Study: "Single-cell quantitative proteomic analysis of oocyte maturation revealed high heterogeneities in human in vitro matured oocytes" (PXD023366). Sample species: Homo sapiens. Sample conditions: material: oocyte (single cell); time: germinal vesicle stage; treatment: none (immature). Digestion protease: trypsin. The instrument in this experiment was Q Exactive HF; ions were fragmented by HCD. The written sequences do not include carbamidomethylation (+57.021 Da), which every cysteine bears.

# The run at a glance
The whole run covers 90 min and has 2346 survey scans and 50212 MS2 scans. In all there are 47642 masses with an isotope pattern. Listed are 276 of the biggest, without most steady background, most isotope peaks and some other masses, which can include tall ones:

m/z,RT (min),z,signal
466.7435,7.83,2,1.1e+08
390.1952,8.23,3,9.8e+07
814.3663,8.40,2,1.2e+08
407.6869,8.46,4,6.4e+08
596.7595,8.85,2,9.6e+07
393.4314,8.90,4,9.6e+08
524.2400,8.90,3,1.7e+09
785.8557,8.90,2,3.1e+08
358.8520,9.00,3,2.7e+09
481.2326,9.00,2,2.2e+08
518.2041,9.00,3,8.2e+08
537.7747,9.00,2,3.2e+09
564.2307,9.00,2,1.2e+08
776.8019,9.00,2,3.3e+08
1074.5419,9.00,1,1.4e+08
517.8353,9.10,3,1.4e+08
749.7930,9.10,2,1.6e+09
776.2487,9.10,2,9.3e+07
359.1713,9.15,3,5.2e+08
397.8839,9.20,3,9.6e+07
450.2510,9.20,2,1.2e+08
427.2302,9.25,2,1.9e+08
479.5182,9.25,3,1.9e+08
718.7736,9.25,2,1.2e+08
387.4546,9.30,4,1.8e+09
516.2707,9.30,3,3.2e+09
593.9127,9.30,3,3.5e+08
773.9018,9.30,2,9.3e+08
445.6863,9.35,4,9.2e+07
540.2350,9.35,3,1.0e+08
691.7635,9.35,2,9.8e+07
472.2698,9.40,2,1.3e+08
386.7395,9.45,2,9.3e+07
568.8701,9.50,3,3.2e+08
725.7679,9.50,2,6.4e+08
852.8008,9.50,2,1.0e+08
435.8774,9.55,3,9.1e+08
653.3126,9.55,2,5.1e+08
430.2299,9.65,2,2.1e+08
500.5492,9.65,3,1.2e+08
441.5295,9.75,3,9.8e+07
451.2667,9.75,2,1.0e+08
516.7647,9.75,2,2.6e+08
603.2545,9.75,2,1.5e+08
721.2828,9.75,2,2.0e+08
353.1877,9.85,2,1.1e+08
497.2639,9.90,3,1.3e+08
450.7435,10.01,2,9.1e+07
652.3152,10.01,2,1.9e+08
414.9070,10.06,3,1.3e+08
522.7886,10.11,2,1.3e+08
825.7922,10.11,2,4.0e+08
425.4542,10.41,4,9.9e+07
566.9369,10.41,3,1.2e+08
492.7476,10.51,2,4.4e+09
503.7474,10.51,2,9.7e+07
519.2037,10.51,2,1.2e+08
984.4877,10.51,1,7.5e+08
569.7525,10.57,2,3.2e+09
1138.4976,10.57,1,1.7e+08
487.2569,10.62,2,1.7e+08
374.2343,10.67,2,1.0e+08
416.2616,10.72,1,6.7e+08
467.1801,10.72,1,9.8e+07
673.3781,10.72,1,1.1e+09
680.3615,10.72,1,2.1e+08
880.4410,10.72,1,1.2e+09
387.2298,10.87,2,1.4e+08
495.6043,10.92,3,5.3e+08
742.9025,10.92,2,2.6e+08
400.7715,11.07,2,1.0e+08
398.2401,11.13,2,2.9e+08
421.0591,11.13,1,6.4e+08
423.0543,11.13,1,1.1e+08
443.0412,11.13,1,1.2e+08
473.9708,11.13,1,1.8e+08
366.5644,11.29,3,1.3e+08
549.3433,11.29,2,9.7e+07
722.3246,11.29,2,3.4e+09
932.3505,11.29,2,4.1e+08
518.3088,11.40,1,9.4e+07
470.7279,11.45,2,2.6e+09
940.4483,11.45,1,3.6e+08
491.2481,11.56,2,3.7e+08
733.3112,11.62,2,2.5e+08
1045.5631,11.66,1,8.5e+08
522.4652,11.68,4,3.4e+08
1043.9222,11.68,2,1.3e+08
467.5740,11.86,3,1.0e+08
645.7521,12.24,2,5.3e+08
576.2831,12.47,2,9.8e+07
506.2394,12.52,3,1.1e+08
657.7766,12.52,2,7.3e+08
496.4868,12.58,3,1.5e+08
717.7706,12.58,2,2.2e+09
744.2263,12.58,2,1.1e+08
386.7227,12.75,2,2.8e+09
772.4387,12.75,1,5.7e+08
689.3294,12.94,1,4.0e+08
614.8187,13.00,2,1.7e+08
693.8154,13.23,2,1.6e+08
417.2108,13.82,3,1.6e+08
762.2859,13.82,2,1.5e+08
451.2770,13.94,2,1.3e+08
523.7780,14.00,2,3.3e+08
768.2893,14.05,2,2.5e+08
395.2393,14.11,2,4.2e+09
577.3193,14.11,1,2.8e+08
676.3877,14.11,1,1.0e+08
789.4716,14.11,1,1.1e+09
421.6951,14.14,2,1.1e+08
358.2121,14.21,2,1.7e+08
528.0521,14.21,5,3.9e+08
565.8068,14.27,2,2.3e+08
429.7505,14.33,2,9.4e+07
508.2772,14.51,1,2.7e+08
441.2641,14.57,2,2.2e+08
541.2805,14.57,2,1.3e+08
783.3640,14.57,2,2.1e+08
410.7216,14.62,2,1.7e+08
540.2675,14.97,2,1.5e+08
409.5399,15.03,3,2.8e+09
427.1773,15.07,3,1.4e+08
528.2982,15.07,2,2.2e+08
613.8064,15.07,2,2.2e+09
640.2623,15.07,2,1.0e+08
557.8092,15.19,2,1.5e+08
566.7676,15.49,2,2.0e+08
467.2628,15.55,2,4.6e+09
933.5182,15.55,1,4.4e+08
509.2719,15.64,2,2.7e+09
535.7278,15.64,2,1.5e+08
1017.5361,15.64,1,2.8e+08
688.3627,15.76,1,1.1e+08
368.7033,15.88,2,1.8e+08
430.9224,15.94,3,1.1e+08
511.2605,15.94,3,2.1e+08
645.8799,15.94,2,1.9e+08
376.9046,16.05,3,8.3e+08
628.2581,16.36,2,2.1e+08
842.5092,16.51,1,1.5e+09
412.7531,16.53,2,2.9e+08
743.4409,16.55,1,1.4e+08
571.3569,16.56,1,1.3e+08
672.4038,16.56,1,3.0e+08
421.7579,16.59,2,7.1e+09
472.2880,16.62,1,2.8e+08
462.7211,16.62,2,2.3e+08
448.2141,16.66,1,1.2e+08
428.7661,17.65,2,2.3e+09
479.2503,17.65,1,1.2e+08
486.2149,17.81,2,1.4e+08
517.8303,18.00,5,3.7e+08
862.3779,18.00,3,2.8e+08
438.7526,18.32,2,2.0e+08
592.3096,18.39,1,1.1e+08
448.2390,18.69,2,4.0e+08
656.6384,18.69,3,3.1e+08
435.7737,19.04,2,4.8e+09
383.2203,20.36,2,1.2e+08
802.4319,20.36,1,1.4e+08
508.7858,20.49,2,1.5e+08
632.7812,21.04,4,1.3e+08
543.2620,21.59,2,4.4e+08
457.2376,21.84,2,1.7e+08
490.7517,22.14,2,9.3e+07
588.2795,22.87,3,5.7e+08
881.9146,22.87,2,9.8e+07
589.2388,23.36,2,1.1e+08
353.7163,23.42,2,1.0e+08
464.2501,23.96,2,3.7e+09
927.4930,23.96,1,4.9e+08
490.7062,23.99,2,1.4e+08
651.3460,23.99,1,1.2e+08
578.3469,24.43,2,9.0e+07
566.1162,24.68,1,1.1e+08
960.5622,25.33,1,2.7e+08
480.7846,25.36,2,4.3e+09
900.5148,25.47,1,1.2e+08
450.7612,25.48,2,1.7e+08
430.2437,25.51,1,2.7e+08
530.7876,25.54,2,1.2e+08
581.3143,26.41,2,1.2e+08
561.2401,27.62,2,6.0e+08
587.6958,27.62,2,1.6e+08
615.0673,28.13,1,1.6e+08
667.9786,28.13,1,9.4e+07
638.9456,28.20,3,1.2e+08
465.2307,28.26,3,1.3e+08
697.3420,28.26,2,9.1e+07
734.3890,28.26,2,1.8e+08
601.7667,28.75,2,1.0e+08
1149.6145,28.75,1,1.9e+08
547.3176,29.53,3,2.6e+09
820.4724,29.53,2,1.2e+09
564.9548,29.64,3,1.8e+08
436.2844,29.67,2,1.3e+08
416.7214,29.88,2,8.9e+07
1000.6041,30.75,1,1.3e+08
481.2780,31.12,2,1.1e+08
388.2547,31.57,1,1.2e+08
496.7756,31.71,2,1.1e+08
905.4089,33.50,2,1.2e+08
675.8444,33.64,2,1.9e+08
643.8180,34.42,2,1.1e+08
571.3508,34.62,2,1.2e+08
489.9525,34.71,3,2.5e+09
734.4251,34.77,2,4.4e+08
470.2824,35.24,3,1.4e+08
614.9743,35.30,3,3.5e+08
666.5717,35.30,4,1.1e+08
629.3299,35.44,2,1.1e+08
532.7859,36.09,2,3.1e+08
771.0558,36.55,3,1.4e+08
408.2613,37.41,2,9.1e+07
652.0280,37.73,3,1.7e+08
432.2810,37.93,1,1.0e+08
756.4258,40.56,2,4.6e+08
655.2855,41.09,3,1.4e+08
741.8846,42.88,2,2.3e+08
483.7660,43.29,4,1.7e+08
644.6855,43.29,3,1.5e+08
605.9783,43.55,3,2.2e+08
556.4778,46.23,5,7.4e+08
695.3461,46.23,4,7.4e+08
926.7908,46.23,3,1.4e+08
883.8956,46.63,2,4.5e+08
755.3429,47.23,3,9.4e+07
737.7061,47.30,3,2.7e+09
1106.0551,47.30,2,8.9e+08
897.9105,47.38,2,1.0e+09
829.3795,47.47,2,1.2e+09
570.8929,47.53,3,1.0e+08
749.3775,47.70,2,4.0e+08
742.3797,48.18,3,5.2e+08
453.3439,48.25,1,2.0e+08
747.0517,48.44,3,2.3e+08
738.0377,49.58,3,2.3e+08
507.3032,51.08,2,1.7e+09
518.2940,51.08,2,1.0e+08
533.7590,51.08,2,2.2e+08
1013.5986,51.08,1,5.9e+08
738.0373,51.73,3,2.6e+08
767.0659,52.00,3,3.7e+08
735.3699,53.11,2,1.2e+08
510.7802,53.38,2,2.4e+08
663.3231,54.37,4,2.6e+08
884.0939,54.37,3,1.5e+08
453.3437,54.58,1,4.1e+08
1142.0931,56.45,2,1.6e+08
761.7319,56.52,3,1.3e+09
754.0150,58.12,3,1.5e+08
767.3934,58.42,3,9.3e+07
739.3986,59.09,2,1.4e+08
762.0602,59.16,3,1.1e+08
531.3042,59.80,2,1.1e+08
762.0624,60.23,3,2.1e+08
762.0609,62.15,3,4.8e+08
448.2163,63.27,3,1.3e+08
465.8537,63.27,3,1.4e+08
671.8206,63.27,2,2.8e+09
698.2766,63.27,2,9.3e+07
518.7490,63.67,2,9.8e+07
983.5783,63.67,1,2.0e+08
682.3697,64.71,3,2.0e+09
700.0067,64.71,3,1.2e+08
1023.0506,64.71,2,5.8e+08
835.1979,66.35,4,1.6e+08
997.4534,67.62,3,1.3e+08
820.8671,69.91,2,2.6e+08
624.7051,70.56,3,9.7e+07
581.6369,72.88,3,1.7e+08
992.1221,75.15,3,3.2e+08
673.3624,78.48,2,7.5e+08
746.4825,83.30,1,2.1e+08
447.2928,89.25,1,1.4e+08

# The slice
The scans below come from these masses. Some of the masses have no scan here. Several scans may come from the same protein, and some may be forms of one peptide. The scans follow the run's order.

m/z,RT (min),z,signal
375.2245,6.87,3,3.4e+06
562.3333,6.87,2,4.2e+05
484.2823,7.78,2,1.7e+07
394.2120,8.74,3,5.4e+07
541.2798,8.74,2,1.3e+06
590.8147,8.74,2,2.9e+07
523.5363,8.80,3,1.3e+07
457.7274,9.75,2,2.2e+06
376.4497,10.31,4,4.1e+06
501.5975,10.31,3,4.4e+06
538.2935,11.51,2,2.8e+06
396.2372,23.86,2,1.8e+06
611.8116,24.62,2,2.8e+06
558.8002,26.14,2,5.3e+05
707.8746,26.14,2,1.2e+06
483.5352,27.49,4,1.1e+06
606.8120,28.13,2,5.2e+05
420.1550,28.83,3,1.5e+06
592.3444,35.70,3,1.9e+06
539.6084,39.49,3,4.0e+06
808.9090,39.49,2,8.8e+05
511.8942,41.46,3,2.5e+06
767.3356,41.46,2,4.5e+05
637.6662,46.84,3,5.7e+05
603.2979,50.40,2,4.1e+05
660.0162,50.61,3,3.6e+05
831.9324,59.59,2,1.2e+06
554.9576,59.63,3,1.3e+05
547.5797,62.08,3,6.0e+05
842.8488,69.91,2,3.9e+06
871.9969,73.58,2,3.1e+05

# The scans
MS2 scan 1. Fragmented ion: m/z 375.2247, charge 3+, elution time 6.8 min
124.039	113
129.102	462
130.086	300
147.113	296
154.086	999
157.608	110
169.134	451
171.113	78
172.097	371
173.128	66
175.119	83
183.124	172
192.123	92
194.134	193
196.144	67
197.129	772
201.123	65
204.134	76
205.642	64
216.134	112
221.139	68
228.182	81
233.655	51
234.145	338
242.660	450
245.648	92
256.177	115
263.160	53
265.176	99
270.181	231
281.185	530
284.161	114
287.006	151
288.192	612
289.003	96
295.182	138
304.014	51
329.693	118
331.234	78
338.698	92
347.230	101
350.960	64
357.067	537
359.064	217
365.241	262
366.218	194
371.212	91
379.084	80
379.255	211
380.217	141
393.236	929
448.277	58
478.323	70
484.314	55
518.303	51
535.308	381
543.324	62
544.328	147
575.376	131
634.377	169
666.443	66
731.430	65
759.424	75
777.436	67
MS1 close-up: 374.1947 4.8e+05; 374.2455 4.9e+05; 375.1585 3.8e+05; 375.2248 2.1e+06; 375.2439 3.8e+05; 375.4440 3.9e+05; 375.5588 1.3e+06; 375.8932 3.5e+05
Top hit: RVHPVSTLSK 99%
Source protein: L-lactate dehydrogenase A-like 6A (LDHAL6A, Q6ZMR3)
Annotated peaks: [(129.102, "y1-H2O"), (130.086, "y1-NH3"), (147.113, "y1"), (216.134, "y2-H2O"), (228.182, "a2"), (234.145, "y2"), (245.648, "b4 2+"), (256.177, "b2"), (284.161, "internal PVS"), (295.182, "b5 2+"), (329.693, "b6-H2O 2+"), (338.698, "b6 2+"), (347.230, "y3"), (365.241, "a3"), (366.218, "y7 2+"), (380.217, "b7-H2O 2+"), (393.236, "b3"), (448.277, "y4"), (535.308, "y5"), (634.377, "y6"), (731.430, "y7"), (759.424, "b7-H2O"), (777.436, "b7")]

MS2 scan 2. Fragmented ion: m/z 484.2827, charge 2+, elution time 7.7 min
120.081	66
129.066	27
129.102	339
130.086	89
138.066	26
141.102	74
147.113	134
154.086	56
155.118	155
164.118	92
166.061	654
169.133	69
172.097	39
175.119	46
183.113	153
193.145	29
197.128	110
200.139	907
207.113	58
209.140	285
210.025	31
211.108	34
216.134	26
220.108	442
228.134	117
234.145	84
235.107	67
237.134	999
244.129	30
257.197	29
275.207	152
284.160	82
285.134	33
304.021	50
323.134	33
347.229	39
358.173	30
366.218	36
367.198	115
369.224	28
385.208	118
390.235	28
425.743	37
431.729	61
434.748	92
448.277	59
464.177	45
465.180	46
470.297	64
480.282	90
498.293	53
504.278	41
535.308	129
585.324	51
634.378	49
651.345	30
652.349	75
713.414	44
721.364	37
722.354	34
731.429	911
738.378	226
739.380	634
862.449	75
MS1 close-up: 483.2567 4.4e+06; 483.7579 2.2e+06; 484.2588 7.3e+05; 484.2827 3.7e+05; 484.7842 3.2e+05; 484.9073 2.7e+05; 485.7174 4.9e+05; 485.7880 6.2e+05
Against scan 1, the neutral mass is about 156.10 Da lighter. The peaks in common include that scan's y1, y2, y3, y4, y5, y6, y7 and y7 2+. Moved by the same mass: scan 1's b3 to 237.134 (b2 here).
Top hit: VHPVSTLSK 99%
Source protein: L-lactate dehydrogenase A-like 6A (LDHAL6A, Q6ZMR3)
Annotated peaks: [(129.102, "y1-H2O"), (130.086, "y1-NH3"), (147.113, "y1"), (209.140, "a2"), (216.134, "y2-H2O"), (234.145, "y2"), (237.134, "b2"), (284.160, "internal PVS"), (347.229, "y3"), (366.218, "y7 2+"), (385.208, "internal PVST"), (425.743, "y8-H2O 2+"), (434.748, "y8 2+"), (448.277, "y4"), (498.293, "internal PVSTL"), (535.308, "y5"), (585.324, "internal PVSTLS"), (634.378, "y6"), (713.414, "y7-H2O"), (731.429, "y7")]
Further peaks fit a co-eluting peptide: NISFNDKK (2+, m/z 483.26): b2 228.134, y2 275.207, y3 390.235, y4 504.278, y5 651.345, y6 738.378

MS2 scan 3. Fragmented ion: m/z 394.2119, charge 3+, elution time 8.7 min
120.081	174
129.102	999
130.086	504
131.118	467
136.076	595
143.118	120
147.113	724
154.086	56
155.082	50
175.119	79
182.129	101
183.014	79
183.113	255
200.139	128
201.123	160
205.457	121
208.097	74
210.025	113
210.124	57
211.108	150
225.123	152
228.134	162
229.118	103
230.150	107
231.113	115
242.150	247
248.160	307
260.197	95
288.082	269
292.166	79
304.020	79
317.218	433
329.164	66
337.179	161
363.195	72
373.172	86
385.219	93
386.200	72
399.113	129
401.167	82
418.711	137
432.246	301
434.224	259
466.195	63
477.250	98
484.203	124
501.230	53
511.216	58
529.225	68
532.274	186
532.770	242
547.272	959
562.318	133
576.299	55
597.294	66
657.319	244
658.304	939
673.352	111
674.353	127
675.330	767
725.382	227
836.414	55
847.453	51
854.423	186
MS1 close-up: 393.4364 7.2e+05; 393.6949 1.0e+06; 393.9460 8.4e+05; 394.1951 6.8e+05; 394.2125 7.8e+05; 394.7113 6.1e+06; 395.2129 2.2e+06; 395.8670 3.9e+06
Top hit: VQVEYKGETK 99%
Source protein: Heat shock cognate 71 kDa protein (HSPA8, P11142) (or a close relative)
Annotated peaks: [(129.102, "y1-H2O"), (130.086, "y1-NH3"), (136.076, "Imm-Y"), (147.113, "y1"), (200.139, "a2"), (210.124, "b2-H2O"), (211.108, "b2-NH3"), (228.134, "b2"), (230.150, "y2-H2O"), (248.160, "y2"), (363.195, "y6 2+"), (418.711, "y7-H2O 2+"), (434.224, "y4"), (477.250, "y8 2+"), (532.274, "y9-H2O 2+"), (532.770, "y9-NH3 2+"), (562.318, "y5"), (725.382, "y6"), (836.414, "y7-H2O"), (854.423, "y7")]
Further peaks fit a co-eluting peptide: LQDDGIK (2+, m/z 394.71): b2 242.150, y2 260.197, y3 317.218, y4 432.246, b5 529.225, y5 547.272, y6 675.330

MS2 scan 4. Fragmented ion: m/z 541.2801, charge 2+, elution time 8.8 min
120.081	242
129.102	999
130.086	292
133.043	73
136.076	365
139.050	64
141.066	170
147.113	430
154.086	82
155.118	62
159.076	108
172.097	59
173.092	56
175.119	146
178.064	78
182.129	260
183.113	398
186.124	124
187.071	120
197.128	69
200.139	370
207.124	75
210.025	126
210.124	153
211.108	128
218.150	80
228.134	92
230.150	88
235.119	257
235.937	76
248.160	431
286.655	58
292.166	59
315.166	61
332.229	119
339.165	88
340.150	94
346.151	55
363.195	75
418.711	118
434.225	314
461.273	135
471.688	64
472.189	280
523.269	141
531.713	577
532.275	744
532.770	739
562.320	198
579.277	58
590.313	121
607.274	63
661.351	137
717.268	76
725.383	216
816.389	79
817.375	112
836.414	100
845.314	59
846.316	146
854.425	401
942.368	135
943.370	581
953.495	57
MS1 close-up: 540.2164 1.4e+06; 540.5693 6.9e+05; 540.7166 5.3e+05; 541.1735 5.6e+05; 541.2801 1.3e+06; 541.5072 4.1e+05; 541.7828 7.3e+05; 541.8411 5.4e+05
Against scan 3, the neutral mass is about 99.07 Da lighter. The two peak together, so the shorter may have broken off the longer in the ion source. Shared peaks include scan 3's y1, y2, y4, y5, y6, y6 2+ and y7.
Top hit: QVEYKGETK 99%
Source protein: Heat shock cognate 71 kDa protein (HSPA8, P11142) (or a close relative)
Annotated peaks: [(129.102, "y1-H2O"), (130.086, "y1-NH3"), (136.076, "Imm-Y"), (147.113, "y1"), (159.076, "internal GE-CO"), (186.124, "internal KG"), (187.071, "internal GE"), (200.139, "a2"), (210.124, "b2-H2O"), (211.108, "b2-NH3"), (228.134, "b2"), (230.150, "y2-H2O"), (248.160, "y2"), (292.166, "internal YK"), (315.166, "internal KGE"), (339.165, "b3-H2O"), (340.150, "b3-NH3"), (363.195, "y6 2+"), (418.711, "y7-H2O 2+"), (434.225, "y4"), (532.275, "p-H2O 2+"), (532.770, "p-NH3 2+"), (562.320, "y5"), (725.383, "y6"), (816.389, "b7-H2O"), (817.375, "b7-NH3"), (836.414, "y7-H2O"), (854.425, "y7"), (953.495, "y8")]

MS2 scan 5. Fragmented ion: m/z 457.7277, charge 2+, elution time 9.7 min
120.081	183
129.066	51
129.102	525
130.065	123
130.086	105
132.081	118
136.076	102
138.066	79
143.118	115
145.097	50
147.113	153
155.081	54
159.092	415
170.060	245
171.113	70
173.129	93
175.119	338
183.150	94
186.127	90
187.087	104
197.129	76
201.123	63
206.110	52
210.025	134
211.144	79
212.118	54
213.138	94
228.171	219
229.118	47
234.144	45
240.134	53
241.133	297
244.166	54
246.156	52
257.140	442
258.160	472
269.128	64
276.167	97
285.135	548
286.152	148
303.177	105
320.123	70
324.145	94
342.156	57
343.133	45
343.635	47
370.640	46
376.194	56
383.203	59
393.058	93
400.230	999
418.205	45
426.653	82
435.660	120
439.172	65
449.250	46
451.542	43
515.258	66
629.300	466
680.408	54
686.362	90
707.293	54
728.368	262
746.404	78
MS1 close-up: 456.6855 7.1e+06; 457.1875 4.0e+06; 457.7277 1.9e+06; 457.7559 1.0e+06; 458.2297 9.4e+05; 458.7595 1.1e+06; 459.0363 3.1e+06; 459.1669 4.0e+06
Top hit: WVNDPQR 99%
Source protein: Golgi phosphoprotein 3-like (GOLPH3L, Q9H4A5)
Annotated peaks: [(159.092, "Imm-W"), (175.119, "y1"), (258.160, "a2"), (286.152, "b2"), (303.177, "y2"), (383.203, "y3-NH3"), (400.230, "y3"), (515.258, "y4"), (629.300, "y5"), (728.368, "y6")]

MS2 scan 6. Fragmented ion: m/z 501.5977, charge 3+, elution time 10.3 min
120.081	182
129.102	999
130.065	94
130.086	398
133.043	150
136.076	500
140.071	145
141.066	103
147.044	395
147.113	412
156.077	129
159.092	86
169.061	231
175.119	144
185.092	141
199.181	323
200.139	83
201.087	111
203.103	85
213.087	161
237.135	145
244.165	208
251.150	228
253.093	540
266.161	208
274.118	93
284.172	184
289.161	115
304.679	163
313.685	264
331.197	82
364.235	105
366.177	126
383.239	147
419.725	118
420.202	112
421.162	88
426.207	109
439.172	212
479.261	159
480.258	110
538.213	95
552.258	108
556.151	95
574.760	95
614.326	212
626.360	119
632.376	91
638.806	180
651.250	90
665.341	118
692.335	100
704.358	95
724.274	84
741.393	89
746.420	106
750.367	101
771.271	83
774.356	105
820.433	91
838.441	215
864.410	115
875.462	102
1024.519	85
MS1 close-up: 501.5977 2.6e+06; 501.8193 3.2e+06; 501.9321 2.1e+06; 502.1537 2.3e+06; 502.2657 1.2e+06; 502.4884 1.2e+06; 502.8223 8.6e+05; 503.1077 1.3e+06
Top hit: ILHDWPDDKVHK 99%
Source protein: Probable bifunctional dTTP/UTP pyrophosphatase/methyltransferase protein (ASMTL, O95671)
Annotated peaks: [(129.102, "y1-H2O"), (130.086, "y1-NH3"), (147.113, "y1"), (159.092, "Imm-W"), (199.181, "a2"), (266.161, "y2-H2O"), (284.172, "y2"), (304.679, "y5-H2O 2+"), (313.685, "y5 2+"), (364.235, "b3"), (366.177, "internal LHD"), (383.239, "y3"), (419.725, "y7 2+"), (426.207, "y10 3+"), (439.172, "internal HDW"), (479.261, "b4"), (480.258, "internal DKVH"), (552.258, "b9-NH3 2+"), (626.360, "y5"), (638.806, "y10 2+"), (665.341, "b5"), (692.335, "internal PDDKVH"), (741.393, "y6"), (820.433, "y7-H2O"), (838.441, "y7"), (1024.519, "y8")]

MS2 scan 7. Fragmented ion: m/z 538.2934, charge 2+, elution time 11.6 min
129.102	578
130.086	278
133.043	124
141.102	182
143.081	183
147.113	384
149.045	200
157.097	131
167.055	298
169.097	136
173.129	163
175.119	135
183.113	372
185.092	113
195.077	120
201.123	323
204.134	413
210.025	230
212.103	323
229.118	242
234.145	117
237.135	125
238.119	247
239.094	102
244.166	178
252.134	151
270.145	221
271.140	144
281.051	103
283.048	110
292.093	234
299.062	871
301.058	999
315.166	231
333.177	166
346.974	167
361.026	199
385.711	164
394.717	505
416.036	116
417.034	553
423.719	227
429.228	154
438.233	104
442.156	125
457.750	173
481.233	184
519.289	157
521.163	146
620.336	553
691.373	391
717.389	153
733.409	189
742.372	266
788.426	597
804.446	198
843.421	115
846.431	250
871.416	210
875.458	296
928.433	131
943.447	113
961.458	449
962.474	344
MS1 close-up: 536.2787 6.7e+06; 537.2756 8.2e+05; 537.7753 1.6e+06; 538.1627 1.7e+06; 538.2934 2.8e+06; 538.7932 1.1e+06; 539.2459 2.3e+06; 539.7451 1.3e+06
Top hit: AAQAGSLEISK at M+1 70%
Source protein: Centrosome-associated protein CEP250 (CEP250, Q9BV73), if the peptide is right
Annotated peaks: [(129.102, "y1-H2O"), (130.086, "y1-NH3"), (143.081, "b2"), (147.113, "y1"), (234.145, "y2"), (271.140, "b3"), (457.750, "y9-H2O 2+"), (733.409, "y7"), (804.446, "y8")]

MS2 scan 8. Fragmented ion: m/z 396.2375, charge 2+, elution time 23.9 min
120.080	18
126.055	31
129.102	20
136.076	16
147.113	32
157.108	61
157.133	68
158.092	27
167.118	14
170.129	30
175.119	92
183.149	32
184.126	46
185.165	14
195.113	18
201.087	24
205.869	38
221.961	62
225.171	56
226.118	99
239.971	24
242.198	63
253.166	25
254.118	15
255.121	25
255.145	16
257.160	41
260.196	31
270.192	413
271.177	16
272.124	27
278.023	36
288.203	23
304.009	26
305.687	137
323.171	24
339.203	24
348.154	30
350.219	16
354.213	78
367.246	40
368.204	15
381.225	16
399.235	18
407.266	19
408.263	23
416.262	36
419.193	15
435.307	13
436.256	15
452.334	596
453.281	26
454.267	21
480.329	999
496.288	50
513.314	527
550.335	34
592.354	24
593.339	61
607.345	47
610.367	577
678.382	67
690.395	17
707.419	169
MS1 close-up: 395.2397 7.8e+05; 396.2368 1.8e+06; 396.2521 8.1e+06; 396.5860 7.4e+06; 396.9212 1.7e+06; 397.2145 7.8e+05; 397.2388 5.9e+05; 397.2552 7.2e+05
Top hit: LAAEFLK 90%
Source protein: T-complex protein 1 subunit eta (CCT7, Q99832) (or a close relative)
Annotated peaks: [(120.080, "Imm-F"), (129.102, "y1-H2O"), (147.113, "y1"), (157.133, "a2"), (167.118, "b2-H2O"), (260.196, "y2"), (407.266, "y3"), (607.345, "y5"), (678.382, "y6")]

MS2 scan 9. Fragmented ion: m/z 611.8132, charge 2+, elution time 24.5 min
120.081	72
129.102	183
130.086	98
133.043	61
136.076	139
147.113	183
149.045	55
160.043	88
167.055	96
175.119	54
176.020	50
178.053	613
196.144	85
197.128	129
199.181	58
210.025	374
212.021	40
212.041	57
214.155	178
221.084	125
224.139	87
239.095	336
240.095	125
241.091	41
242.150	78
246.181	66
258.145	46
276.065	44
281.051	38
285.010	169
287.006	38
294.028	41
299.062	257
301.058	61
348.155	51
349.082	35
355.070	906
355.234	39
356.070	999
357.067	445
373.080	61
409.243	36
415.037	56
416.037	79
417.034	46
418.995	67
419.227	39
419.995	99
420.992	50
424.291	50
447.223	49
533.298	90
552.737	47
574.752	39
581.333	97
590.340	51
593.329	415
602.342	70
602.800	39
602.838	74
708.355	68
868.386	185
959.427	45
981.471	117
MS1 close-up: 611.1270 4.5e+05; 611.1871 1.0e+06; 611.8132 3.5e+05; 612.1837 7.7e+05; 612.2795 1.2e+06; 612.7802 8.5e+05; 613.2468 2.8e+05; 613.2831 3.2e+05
Top hit: QLICDPSYVK 99%
Source protein: Rab GDP dissociation inhibitor beta (GDI2, P50395)
Annotated peaks: [(129.102, "y1-H2O"), (130.086, "y1-NH3"), (133.043, "Imm-C(cam)"), (136.076, "Imm-Y"), (147.113, "y1"), (214.155, "a2"), (224.139, "b2-H2O"), (242.150, "b2"), (246.181, "y2"), (348.155, "internal PSY"), (355.234, "b3"), (409.243, "y3"), (447.223, "internal PSYV"), (593.329, "y5"), (602.800, "p-H2O 2+"), (708.355, "y6"), (868.386, "y7"), (959.427, "b8-H2O"), (981.471, "y8")]

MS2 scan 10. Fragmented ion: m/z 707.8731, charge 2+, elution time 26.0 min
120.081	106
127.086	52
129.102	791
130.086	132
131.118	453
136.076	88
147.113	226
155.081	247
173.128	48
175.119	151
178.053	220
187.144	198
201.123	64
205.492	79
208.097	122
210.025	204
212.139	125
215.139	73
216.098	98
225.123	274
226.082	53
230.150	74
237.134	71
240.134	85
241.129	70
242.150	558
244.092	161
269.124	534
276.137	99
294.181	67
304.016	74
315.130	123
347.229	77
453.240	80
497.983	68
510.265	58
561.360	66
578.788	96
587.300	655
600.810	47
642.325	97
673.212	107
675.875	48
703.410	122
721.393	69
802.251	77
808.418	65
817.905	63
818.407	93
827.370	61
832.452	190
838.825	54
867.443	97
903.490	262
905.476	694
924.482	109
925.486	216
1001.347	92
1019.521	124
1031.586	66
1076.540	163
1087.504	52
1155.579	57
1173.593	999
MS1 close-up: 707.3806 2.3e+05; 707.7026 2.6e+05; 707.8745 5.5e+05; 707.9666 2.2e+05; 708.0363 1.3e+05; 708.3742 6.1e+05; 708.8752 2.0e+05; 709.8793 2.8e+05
Top hit: IQPGNPSCTLSLK 99%
Source protein: a variant or close relative of AP-1 complex subunit beta-1 (AP1B1, Q10567)
Annotated peaks: [(127.086, "internal PG-CO"), (129.102, "y1-H2O"), (130.086, "y1-NH3"), (147.113, "y1"), (155.081, "internal PG"), (173.128, "internal LS-CO"), (187.144, "internal TL-CO"), (201.123, "internal LS"), (215.139, "internal TL"), (225.123, "b2-NH3"), (242.150, "b2"), (269.124, "internal PGN"), (347.229, "y3"), (453.240, "y8 2+"), (510.265, "b5"), (561.360, "y5"), (578.788, "y11-NH3 2+"), (587.300, "y11 2+"), (642.325, "y12-H2O 2+"), (721.393, "y6"), (808.418, "y7"), (905.476, "y8"), (1019.521, "y9"), (1076.540, "y10"), (1155.579, "y11-H2O"), (1173.593, "y11")]

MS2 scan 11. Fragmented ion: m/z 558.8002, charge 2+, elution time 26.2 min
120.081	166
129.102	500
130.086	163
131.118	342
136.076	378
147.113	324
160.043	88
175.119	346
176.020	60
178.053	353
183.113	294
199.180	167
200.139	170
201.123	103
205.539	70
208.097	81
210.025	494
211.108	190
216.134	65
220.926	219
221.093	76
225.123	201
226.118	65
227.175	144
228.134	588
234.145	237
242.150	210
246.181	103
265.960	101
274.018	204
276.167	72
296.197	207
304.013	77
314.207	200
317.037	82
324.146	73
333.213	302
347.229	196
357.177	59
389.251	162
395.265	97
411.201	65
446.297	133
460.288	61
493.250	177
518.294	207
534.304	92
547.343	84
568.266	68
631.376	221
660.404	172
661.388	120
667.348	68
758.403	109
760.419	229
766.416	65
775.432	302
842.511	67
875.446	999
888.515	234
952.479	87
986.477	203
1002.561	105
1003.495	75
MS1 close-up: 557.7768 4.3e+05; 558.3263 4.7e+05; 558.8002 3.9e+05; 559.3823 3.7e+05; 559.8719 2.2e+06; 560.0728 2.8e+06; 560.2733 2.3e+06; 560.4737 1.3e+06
Top hit: LQDELELTR 99%
Source protein: Centrosome-associated protein CEP250 (CEP250, Q9BV73)
Annotated peaks: [(175.119, "y1"), (225.123, "b2-NH3"), (242.150, "b2"), (276.167, "y2"), (357.177, "b3"), (389.251, "y3"), (493.250, "y8-H2O 2+"), (518.294, "y4"), (631.376, "y5"), (760.419, "y6"), (875.446, "y7"), (986.477, "y8-NH3"), (1003.495, "y8")]
Further peaks fit a co-eluting peptide: LNLNNTVLSK (2+, m/z 558.33): y1 147.113, b2 228.134, y2 234.145, y3 347.229, y4 446.297, y5 547.343, y6 661.388, y7 775.432, y8 888.515, y9 1002.561

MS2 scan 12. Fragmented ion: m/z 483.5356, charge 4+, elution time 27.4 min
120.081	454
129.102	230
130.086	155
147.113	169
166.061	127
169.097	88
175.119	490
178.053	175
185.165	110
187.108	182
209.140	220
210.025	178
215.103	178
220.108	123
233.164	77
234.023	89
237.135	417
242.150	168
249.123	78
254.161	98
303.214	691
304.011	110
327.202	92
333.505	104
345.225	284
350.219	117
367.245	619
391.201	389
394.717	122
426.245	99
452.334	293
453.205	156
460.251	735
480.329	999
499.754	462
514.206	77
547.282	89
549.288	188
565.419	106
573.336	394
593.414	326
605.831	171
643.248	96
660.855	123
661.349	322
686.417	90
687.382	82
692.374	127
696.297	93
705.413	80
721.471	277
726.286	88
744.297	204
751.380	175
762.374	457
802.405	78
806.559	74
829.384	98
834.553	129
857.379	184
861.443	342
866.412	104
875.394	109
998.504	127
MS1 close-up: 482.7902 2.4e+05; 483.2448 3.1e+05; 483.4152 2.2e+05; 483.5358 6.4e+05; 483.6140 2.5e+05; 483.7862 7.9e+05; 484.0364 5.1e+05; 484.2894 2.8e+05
Top hit: RPLILQLVHVSQEDKR 99%
Source protein: Dynamin-1-like protein (DNM1L, O00429)
Annotated peaks: [(169.097, "internal VS-H2O"), (175.119, "y1"), (187.108, "internal VS"), (237.135, "b2-NH3"), (242.150, "internal LQ"), (254.161, "b2"), (303.214, "y2"), (333.505, "y8 3+"), (350.219, "b3-NH3"), (367.245, "b3"), (452.334, "a4"), (480.329, "b4"), (499.754, "y8 2+"), (547.282, "y4"), (549.288, "y9 2+"), (565.419, "a5"), (593.414, "b5"), (605.831, "y10 2+"), (660.855, "y11-H2O 2+"), (661.349, "y11-NH3 2+"), (721.471, "b6"), (762.374, "y6"), (806.559, "a7"), (834.553, "b7"), (861.443, "y7"), (998.504, "y8")]
Further peaks fit a co-eluting peptide: EMDRETLIDVAR (3+, m/z 483.25): y3 345.225, y4 460.251, y5 573.336, y6 686.417, b7 875.394

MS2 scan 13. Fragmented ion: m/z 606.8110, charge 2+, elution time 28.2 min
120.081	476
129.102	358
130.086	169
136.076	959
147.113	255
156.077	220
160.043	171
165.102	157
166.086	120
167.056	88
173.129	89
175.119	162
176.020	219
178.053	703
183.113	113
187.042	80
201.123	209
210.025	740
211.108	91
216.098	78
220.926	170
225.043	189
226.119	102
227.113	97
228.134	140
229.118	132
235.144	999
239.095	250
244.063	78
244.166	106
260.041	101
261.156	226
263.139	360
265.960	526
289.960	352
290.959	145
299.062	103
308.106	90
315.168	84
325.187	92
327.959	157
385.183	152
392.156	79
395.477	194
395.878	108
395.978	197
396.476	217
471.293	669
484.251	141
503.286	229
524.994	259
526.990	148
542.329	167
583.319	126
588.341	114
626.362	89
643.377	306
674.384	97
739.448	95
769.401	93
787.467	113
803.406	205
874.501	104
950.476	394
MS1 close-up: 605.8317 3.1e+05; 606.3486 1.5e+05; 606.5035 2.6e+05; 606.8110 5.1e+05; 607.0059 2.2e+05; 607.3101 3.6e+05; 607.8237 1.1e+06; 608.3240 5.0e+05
Top hit: YVFCTAPINK 99%
Source protein: ATP-dependent RNA helicase SUPV3L1, mitochondrial (SUPV3L1, Q8IYB8)
Annotated peaks: [(120.081, "Imm-F"), (129.102, "y1-H2O"), (130.086, "y1-NH3"), (136.076, "Imm-Y"), (147.113, "y1"), (235.144, "a2"), (261.156, "y2"), (263.139, "b2"), (325.187, "internal PIN"), (471.293, "y4"), (542.329, "y5"), (643.377, "y6"), (803.406, "y7"), (950.476, "y8")]

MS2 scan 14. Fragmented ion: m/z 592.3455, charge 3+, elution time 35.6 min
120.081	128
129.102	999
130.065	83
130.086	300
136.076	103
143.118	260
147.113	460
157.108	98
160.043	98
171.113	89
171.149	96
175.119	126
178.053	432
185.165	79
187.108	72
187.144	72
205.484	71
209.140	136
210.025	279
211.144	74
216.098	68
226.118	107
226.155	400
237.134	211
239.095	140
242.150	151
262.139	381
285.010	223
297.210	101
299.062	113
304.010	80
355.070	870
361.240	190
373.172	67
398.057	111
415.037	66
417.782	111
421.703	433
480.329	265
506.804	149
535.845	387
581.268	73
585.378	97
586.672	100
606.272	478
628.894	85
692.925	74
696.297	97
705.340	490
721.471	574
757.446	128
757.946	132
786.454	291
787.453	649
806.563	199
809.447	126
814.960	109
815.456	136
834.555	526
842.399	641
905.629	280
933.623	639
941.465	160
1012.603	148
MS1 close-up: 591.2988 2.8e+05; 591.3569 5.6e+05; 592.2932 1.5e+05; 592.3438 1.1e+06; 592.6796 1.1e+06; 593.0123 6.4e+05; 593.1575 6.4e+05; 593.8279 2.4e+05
Relative to scan 12, the neutral mass is about 156.10 Da lighter. Shared peaks include scan 12's b4, b6 and b7. Moved by the same mass, divided by the ion's charge: that scan's y2 to 147.113 (y1 here), y6 to 606.272 (y5 here), y7 to 705.340 (y6 here), y8 to 842.399 (y7 here), y8 2+ to 421.703 (y7 2+ here).
Top hit: RPLILQLVHVSQEDK 98%
Source protein: Dynamin-1-like protein (DNM1L, O00429)
Annotated peaks: [(129.102, "y1-H2O"), (130.086, "y1-NH3"), (147.113, "y1"), (175.119, "b3-H2O 2+"), (187.108, "internal VS"), (211.144, "internal PL"), (216.098, "internal SQ"), (237.134, "b2-NH3"), (242.150, "internal LQ"), (262.139, "y2"), (297.210, "b5 2+"), (361.240, "b6 2+"), (373.172, "y3-H2O"), (417.782, "b7 2+"), (421.703, "y7 2+"), (480.329, "b4"), (535.845, "b9 2+"), (585.378, "b10 2+"), (586.672, "p-NH3 3+"), (606.272, "y5"), (628.894, "b11 2+"), (692.925, "b12 2+"), (705.340, "y6"), (721.471, "b6"), (757.446, "b13 2+"), (757.946, "b13 2+ isotope"), (806.563, "a7"), (814.960, "b14 2+"), (815.456, "b14 2+ isotope"), (834.555, "b7"), (842.399, "y7"), (905.629, "a8"), (933.623, "b8"), (941.465, "y8")]

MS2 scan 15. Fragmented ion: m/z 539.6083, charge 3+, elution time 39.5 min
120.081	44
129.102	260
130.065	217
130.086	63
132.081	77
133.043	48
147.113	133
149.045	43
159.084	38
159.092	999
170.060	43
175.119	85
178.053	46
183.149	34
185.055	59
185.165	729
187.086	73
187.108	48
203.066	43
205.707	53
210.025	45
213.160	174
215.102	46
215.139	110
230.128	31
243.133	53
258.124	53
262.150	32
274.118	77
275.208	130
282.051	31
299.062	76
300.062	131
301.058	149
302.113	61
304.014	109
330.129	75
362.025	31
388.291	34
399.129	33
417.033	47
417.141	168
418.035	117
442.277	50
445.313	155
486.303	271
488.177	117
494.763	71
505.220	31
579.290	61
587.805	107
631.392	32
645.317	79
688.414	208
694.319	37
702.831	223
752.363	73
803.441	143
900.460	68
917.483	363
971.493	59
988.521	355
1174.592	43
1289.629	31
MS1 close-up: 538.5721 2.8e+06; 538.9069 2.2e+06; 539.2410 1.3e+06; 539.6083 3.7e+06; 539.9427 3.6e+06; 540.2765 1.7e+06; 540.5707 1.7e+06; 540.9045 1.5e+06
Top hit: IVDDWANDGWGLKK 99%
Source protein: Calnexin (CANX, P27824)
Annotated peaks: [(129.102, "y1-H2O"), (130.086, "y1-NH3"), (147.113, "y1"), (159.092, "Imm-W"), (185.165, "a2"), (187.108, "internal VD-CO"), (213.160, "b2"), (215.102, "internal VD"), (230.128, "internal WA-CO"), (258.124, "internal WA"), (274.118, "internal DW-CO"), (275.208, "y2"), (302.113, "internal DW"), (330.129, "internal VDD"), (388.291, "y3"), (417.141, "internal DDW"), (445.313, "y4"), (488.177, "internal DDWA"), (494.763, "y9 2+"), (579.290, "y10-NH3 2+"), (587.805, "y10 2+"), (631.392, "y5"), (645.317, "y11 2+"), (688.414, "y6"), (694.319, "y12-NH3 2+"), (702.831, "y12 2+"), (752.363, "y13 2+"), (803.441, "y7"), (900.460, "y8-NH3"), (917.483, "y8"), (971.493, "y9-NH3"), (988.521, "y9"), (1174.592, "y10"), (1289.629, "y11")]

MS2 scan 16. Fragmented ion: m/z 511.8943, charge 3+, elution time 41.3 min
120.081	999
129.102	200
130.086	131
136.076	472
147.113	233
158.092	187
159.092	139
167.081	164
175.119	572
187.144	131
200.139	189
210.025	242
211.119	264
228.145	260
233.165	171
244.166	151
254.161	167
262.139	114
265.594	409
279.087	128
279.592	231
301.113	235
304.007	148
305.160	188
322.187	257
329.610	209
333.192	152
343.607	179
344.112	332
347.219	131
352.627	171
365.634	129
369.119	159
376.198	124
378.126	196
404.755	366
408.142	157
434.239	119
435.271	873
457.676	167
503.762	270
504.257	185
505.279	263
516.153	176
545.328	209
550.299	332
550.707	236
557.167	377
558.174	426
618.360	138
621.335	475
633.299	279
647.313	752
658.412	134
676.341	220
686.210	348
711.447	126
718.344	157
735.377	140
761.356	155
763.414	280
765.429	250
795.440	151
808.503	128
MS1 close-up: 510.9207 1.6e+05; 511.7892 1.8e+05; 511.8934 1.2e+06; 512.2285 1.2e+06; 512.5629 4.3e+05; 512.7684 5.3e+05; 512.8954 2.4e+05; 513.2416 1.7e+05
Top hit: ARFEELNADLFR plus an iron(III) ion in place of three protons (+52.911 Da), site not determined 90%
Source protein: Heat shock cognate 71 kDa protein (HSPA8, P11142) (or a close relative)
Annotated peaks: [(120.081, "Imm-F"), (158.092, "y1-NH3"), (175.119, "y1"), (211.119, "b2-NH3"), (228.145, "b2"), (279.087, "b4 2+"), (301.113, "internal NAD"), (305.160, "y2-NH3"), (322.187, "y2"), (343.607, "b5 2+"), (347.219, "a3"), (435.271, "y3"), (550.299, "y4"), (557.167, "b4"), (621.335, "y5"), (686.210, "b5"), (735.377, "y6")]

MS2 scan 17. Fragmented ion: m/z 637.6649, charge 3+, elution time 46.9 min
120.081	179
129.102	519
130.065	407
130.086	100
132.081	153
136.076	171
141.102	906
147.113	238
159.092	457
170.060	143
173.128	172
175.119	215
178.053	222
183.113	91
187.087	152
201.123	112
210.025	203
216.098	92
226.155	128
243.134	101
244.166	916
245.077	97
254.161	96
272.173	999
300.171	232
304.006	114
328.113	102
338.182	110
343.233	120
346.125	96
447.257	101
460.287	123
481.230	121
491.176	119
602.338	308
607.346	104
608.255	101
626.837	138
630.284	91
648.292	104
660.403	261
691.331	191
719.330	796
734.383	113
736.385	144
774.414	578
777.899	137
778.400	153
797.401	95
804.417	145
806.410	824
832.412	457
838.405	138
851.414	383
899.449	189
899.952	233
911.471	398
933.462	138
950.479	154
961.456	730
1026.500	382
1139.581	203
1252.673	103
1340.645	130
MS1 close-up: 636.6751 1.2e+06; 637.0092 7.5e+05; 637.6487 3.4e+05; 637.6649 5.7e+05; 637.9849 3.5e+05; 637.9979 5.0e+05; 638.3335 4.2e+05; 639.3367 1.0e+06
Top hit: IWGSSQLIDHPYLEPR 99%
Source protein: Serine/threonine-protein phosphatase 2A activator (PTPA, Q15257)
Annotated peaks: [(136.076, "Imm-Y"), (159.092, "Imm-W"), (175.119, "y1"), (254.161, "y2-H2O"), (272.173, "y2"), (300.171, "b2"), (626.837, "y10 2+"), (734.383, "y12 2+"), (774.414, "y6"), (777.899, "y13 2+"), (778.400, "y13 2+ isotope"), (797.401, "y14-H2O 2+"), (806.410, "y14 2+"), (899.449, "y15 2+"), (899.952, "y15 2+ isotope"), (911.471, "y7"), (1026.500, "y8"), (1139.581, "y9"), (1252.673, "y10")]

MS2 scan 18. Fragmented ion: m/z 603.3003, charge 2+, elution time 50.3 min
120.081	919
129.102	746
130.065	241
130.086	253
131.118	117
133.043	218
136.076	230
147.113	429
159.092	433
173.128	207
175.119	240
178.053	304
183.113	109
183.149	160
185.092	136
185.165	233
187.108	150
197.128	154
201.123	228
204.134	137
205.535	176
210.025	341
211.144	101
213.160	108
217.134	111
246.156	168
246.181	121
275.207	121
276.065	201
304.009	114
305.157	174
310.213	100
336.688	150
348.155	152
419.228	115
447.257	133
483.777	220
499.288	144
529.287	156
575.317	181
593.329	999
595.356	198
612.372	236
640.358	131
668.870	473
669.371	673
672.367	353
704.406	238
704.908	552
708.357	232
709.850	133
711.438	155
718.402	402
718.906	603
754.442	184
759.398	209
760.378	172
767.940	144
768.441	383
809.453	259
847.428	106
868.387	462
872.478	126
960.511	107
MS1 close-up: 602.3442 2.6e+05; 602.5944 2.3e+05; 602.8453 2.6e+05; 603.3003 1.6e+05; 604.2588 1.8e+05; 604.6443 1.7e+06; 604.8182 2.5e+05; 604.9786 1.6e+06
Relative to scan 9, the neutral mass is about 17.03 Da lighter. Shared peaks include scan 9's y1, y2, y5, y6 and y7.
Top hit: [-17.0265]-QLICDPSYVK 99%
Source protein: Rab GDP dissociation inhibitor beta (GDI2, P50395)
Annotated peaks: [(129.102, "y1-H2O"), (130.086, "y1-NH3"), (133.043, "Imm-C(cam)"), (136.076, "Imm-Y"), (147.113, "y1"), (197.128, "a2"), (246.181, "y2"), (310.213, "a3"), (575.317, "y5-H2O"), (593.329, "y5"), (708.357, "y6"), (868.387, "y7")]

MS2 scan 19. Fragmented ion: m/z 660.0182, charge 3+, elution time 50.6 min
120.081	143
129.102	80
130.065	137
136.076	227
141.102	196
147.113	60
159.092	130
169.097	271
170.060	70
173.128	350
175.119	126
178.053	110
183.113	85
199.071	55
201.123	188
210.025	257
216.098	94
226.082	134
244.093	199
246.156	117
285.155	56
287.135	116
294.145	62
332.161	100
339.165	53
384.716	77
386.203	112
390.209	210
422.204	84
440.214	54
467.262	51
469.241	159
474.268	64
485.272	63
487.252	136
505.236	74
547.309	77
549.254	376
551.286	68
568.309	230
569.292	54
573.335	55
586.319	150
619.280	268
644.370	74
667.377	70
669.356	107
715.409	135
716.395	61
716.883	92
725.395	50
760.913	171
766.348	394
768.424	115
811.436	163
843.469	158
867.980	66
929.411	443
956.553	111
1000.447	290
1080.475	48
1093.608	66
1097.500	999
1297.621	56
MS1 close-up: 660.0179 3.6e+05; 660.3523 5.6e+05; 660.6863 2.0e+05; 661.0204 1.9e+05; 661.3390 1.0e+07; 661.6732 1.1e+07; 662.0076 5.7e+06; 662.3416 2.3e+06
Top hit: ENLTAQVEHLQAAVVEAR 99%
Source protein: Centrosome-associated protein CEP250 (CEP250, Q9BV73)
Annotated peaks: [(175.119, "y1"), (216.098, "a2"), (226.082, "b2-H2O"), (244.093, "b2"), (246.156, "y2"), (339.165, "b3-H2O"), (440.214, "b4-H2O"), (474.268, "y4"), (547.309, "y10 2+"), (573.335, "y5"), (644.370, "y6"), (715.409, "y7"), (716.395, "y13-H2O 2+"), (716.883, "y13-NH3 2+"), (725.395, "y13 2+"), (760.913, "y14 2+"), (811.436, "y15 2+"), (843.469, "y8"), (867.980, "y16 2+"), (956.553, "y9"), (1093.608, "y10")]

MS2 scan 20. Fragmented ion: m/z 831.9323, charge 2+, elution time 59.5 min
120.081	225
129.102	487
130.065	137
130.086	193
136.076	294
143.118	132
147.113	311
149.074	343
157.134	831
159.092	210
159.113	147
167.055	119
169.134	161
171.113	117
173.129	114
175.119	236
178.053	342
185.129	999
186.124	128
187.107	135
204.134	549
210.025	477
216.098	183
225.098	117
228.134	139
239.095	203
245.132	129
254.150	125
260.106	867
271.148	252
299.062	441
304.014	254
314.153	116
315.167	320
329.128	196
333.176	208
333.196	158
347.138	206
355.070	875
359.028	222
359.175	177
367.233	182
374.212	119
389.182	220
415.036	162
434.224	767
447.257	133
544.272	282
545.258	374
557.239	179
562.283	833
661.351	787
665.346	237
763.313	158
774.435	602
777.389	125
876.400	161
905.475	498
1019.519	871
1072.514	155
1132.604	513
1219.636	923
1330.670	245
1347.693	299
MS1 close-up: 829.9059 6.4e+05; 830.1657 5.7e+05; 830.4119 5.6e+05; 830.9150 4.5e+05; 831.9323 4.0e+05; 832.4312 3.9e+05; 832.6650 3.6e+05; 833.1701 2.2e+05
Top hit: ALMQSLNMLVQTEGK 99%
Source protein: Probable bifunctional dTTP/UTP pyrophosphatase/methyltransferase protein (ASMTL, O95671)
Annotated peaks: [(129.102, "y1-H2O"), (130.086, "y1-NH3"), (147.113, "y1"), (157.134, "a2"), (185.129, "b2"), (186.124, "y2-H2O"), (187.107, "y2-NH3"), (204.134, "y2"), (216.098, "internal QS"), (228.134, "internal LN"), (245.132, "internal LM"), (260.106, "internal MQ"), (315.167, "y3-H2O"), (329.128, "internal MQS-H2O"), (333.176, "y3"), (347.138, "internal MQS"), (359.175, "internal LNM"), (434.224, "y4"), (544.272, "y5-H2O"), (545.258, "y5-NH3"), (562.283, "y5"), (661.351, "y6"), (665.346, "y12-H2O 2+"), (774.435, "y7"), (905.475, "y8"), (1019.519, "y9"), (1132.604, "y10"), (1219.636, "y11"), (1347.693, "y12")]

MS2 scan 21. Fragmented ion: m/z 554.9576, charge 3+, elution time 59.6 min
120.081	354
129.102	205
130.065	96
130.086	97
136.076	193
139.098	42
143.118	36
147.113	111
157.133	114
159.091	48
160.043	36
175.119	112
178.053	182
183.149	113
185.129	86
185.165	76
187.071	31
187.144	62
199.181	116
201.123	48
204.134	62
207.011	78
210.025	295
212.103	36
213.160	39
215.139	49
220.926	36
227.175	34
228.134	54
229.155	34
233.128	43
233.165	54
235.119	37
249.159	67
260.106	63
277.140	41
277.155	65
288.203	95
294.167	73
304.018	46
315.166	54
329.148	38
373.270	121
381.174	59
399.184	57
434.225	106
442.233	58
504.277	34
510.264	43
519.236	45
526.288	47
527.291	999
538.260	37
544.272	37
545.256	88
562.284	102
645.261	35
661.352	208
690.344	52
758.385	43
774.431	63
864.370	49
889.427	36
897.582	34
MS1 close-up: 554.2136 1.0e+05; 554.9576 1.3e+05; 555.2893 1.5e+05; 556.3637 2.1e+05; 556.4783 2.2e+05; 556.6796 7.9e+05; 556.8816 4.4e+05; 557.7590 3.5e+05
The same neutral mass as scan 20, at another charge and at about the same time. The peaks in common include scan 20's b2, y1, y2, y4, y5, y6 and y7.
Top hit: ALMQSLNMLVQTEGK 99%
Source protein: Probable bifunctional dTTP/UTP pyrophosphatase/methyltransferase protein (ASMTL, O95671)
Annotated peaks: [(129.102, "y1-H2O"), (130.086, "y1-NH3"), (147.113, "y1"), (157.133, "a2"), (185.129, "b2"), (204.134, "y2"), (315.166, "y3-H2O"), (434.225, "y4"), (510.264, "y9 2+"), (544.272, "y5-H2O"), (545.256, "y5-NH3"), (562.284, "y5"), (661.352, "y6"), (758.385, "b7"), (774.431, "y7"), (889.427, "b8")]

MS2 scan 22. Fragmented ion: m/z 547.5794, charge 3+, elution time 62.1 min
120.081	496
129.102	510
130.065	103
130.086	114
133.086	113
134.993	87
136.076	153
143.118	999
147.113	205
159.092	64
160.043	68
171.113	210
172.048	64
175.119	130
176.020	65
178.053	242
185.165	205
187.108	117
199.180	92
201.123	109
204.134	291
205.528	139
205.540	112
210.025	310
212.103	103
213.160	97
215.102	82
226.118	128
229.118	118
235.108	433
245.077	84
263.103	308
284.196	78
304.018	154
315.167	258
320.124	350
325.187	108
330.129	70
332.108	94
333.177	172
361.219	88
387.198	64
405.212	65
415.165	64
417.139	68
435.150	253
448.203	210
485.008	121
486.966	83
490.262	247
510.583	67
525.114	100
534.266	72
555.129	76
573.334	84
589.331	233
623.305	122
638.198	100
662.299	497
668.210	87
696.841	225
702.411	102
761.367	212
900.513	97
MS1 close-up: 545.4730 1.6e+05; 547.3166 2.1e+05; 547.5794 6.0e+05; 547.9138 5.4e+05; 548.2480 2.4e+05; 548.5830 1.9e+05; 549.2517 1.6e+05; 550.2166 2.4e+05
Top hit: GLSDELVLVDVDEGK + an iron(III) ion in place of three protons (+52.911 Da) (site open) 90%
Source protein: L-lactate dehydrogenase A-like 6A (LDHAL6A, Q6ZMR3)
Annotated peaks: [(129.102, "y1-H2O"), (130.086, "y1-NH3"), (143.118, "a2"), (147.113, "y1"), (171.113, "b2"), (187.108, "y2-NH3"), (204.134, "y2"), (315.167, "y3-H2O"), (330.129, "internal DVD"), (333.177, "y3"), (448.203, "y4"), (555.129, "b5"), (662.299, "y6"), (668.210, "b6"), (761.367, "y7")]

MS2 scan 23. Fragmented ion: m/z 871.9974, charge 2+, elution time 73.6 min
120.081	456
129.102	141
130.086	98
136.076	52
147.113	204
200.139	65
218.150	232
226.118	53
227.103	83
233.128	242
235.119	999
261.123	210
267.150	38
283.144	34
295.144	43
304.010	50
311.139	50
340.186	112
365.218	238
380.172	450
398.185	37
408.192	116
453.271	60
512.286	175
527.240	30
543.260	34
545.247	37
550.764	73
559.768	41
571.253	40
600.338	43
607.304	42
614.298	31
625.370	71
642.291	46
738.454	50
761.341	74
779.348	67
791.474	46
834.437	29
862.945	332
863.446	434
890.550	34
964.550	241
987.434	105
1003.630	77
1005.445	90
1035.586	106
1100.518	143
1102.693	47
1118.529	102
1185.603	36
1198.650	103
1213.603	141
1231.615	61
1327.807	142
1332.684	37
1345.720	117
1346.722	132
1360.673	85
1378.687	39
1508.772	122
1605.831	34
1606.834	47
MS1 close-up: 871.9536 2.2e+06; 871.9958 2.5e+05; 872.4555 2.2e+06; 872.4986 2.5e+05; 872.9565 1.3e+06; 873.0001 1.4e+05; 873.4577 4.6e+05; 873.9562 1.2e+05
Top hit: ASGAEPQVLVQYLVLR 65%
Source protein: Putative peptidyl-tRNA hydrolase PTRHD1 (PTRHD1, Q6GMV3), if the peptide is right
Annotated peaks: [(136.076, "Imm-Y"), (791.474, "y6"), (890.550, "y7"), (1003.630, "y8"), (1102.693, "y9"), (1327.807, "y11")]

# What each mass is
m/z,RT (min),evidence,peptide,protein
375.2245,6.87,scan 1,RVHPVSTLSK,LDHAL6A
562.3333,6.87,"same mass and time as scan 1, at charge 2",RVHPVSTLSK,LDHAL6A
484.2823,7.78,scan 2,VHPVSTLSK,LDHAL6A
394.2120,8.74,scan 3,VQVEYKGETK,HSPA8 (or a close relative)
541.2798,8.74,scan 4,QVEYKGETK,HSPA8 (or a close relative)
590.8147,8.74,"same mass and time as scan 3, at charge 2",VQVEYKGETK,HSPA8 (or a close relative)
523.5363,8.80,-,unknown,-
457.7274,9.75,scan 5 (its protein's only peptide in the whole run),WVNDPQR,GOLPH3L (rests on one peptide)
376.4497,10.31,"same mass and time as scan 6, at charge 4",ILHDWPDDKVHK,ASMTL
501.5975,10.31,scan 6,ILHDWPDDKVHK,ASMTL
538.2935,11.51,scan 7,AAQAGSLEISK at M+1 (uncertain),"CEP250, if the peptide is right"
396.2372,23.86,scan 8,LAAEFLK,CCT7 (or a close relative)
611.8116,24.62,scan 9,QLICDPSYVK,GDI2
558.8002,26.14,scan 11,LQDELELTR,CEP250
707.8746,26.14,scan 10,IQPGNPSCTLSLK,a variant or close relative of AP1B1
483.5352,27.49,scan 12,RPLILQLVHVSQEDKR,DNM1L
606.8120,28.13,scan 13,YVFCTAPINK,SUPV3L1
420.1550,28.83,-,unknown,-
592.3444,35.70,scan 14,RPLILQLVHVSQEDK,DNM1L
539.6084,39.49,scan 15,IVDDWANDGWGLKK,CANX
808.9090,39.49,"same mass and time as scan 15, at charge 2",IVDDWANDGWGLKK,CANX
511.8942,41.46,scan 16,"ARFEELNADLFR plus an iron(III) ion in place of three protons (+52.911 Da), site not determined",HSPA8 (or a close relative)
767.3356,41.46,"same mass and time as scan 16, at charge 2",ARFEELNADLFR + an iron(III) ion in place of three protons (+52.911 Da) (site open),HSPA8 (or a close relative)
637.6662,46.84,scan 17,IWGSSQLIDHPYLEPR,PTPA
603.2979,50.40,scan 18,[-17.0265]-QLICDPSYVK,GDI2
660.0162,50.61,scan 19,ENLTAQVEHLQAAVVEAR,CEP250
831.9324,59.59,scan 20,ALMQSLNMLVQTEGK,ASMTL
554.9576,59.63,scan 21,ALMQSLNMLVQTEGK,ASMTL
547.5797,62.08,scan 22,GLSDELVLVDVDEGK with an iron(III) ion in place of three protons (+52.911 Da) (unlocalised),LDHAL6A
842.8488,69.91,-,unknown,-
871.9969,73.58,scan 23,ASGAEPQVLVQYLVLR (uncertain),"PTRHD1, if the peptide is right"

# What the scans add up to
- Scans 1, 2 and 22: 3 peptides of L-lactate dehydrogenase A-like 6A (LDHAL6A, Q6ZMR3). These scans cover residues 43-57 and 269-278 of its 332 residues.
- Scans 3, 4 and 16: 3 peptides of Heat shock cognate 71 kDa protein (HSPA8, P11142). These scans cover residues 103-112 and 300-311 of its 646 residues. Each could also come from a close relative.
- Scans 6, 20 and 21: 2 peptides of Probable bifunctional dTTP/UTP pyrophosphatase/methyltransferase protein (ASMTL, O95671). These scans cover residues 526-537 and 569-583 of its 621 residues.
- Scans 11 and 19: 2 peptides of Centrosome-associated protein CEP250 (CEP250, Q9BV73). These scans cover residues 1351-1368 and 2211-2219 of its 2442 residues. Scan 7 may belong here too.
- Scans 12 and 14: 2 peptides of Dynamin-1-like protein (DNM1L, O00429). These scans cover residues 61-76 of its 736 residues.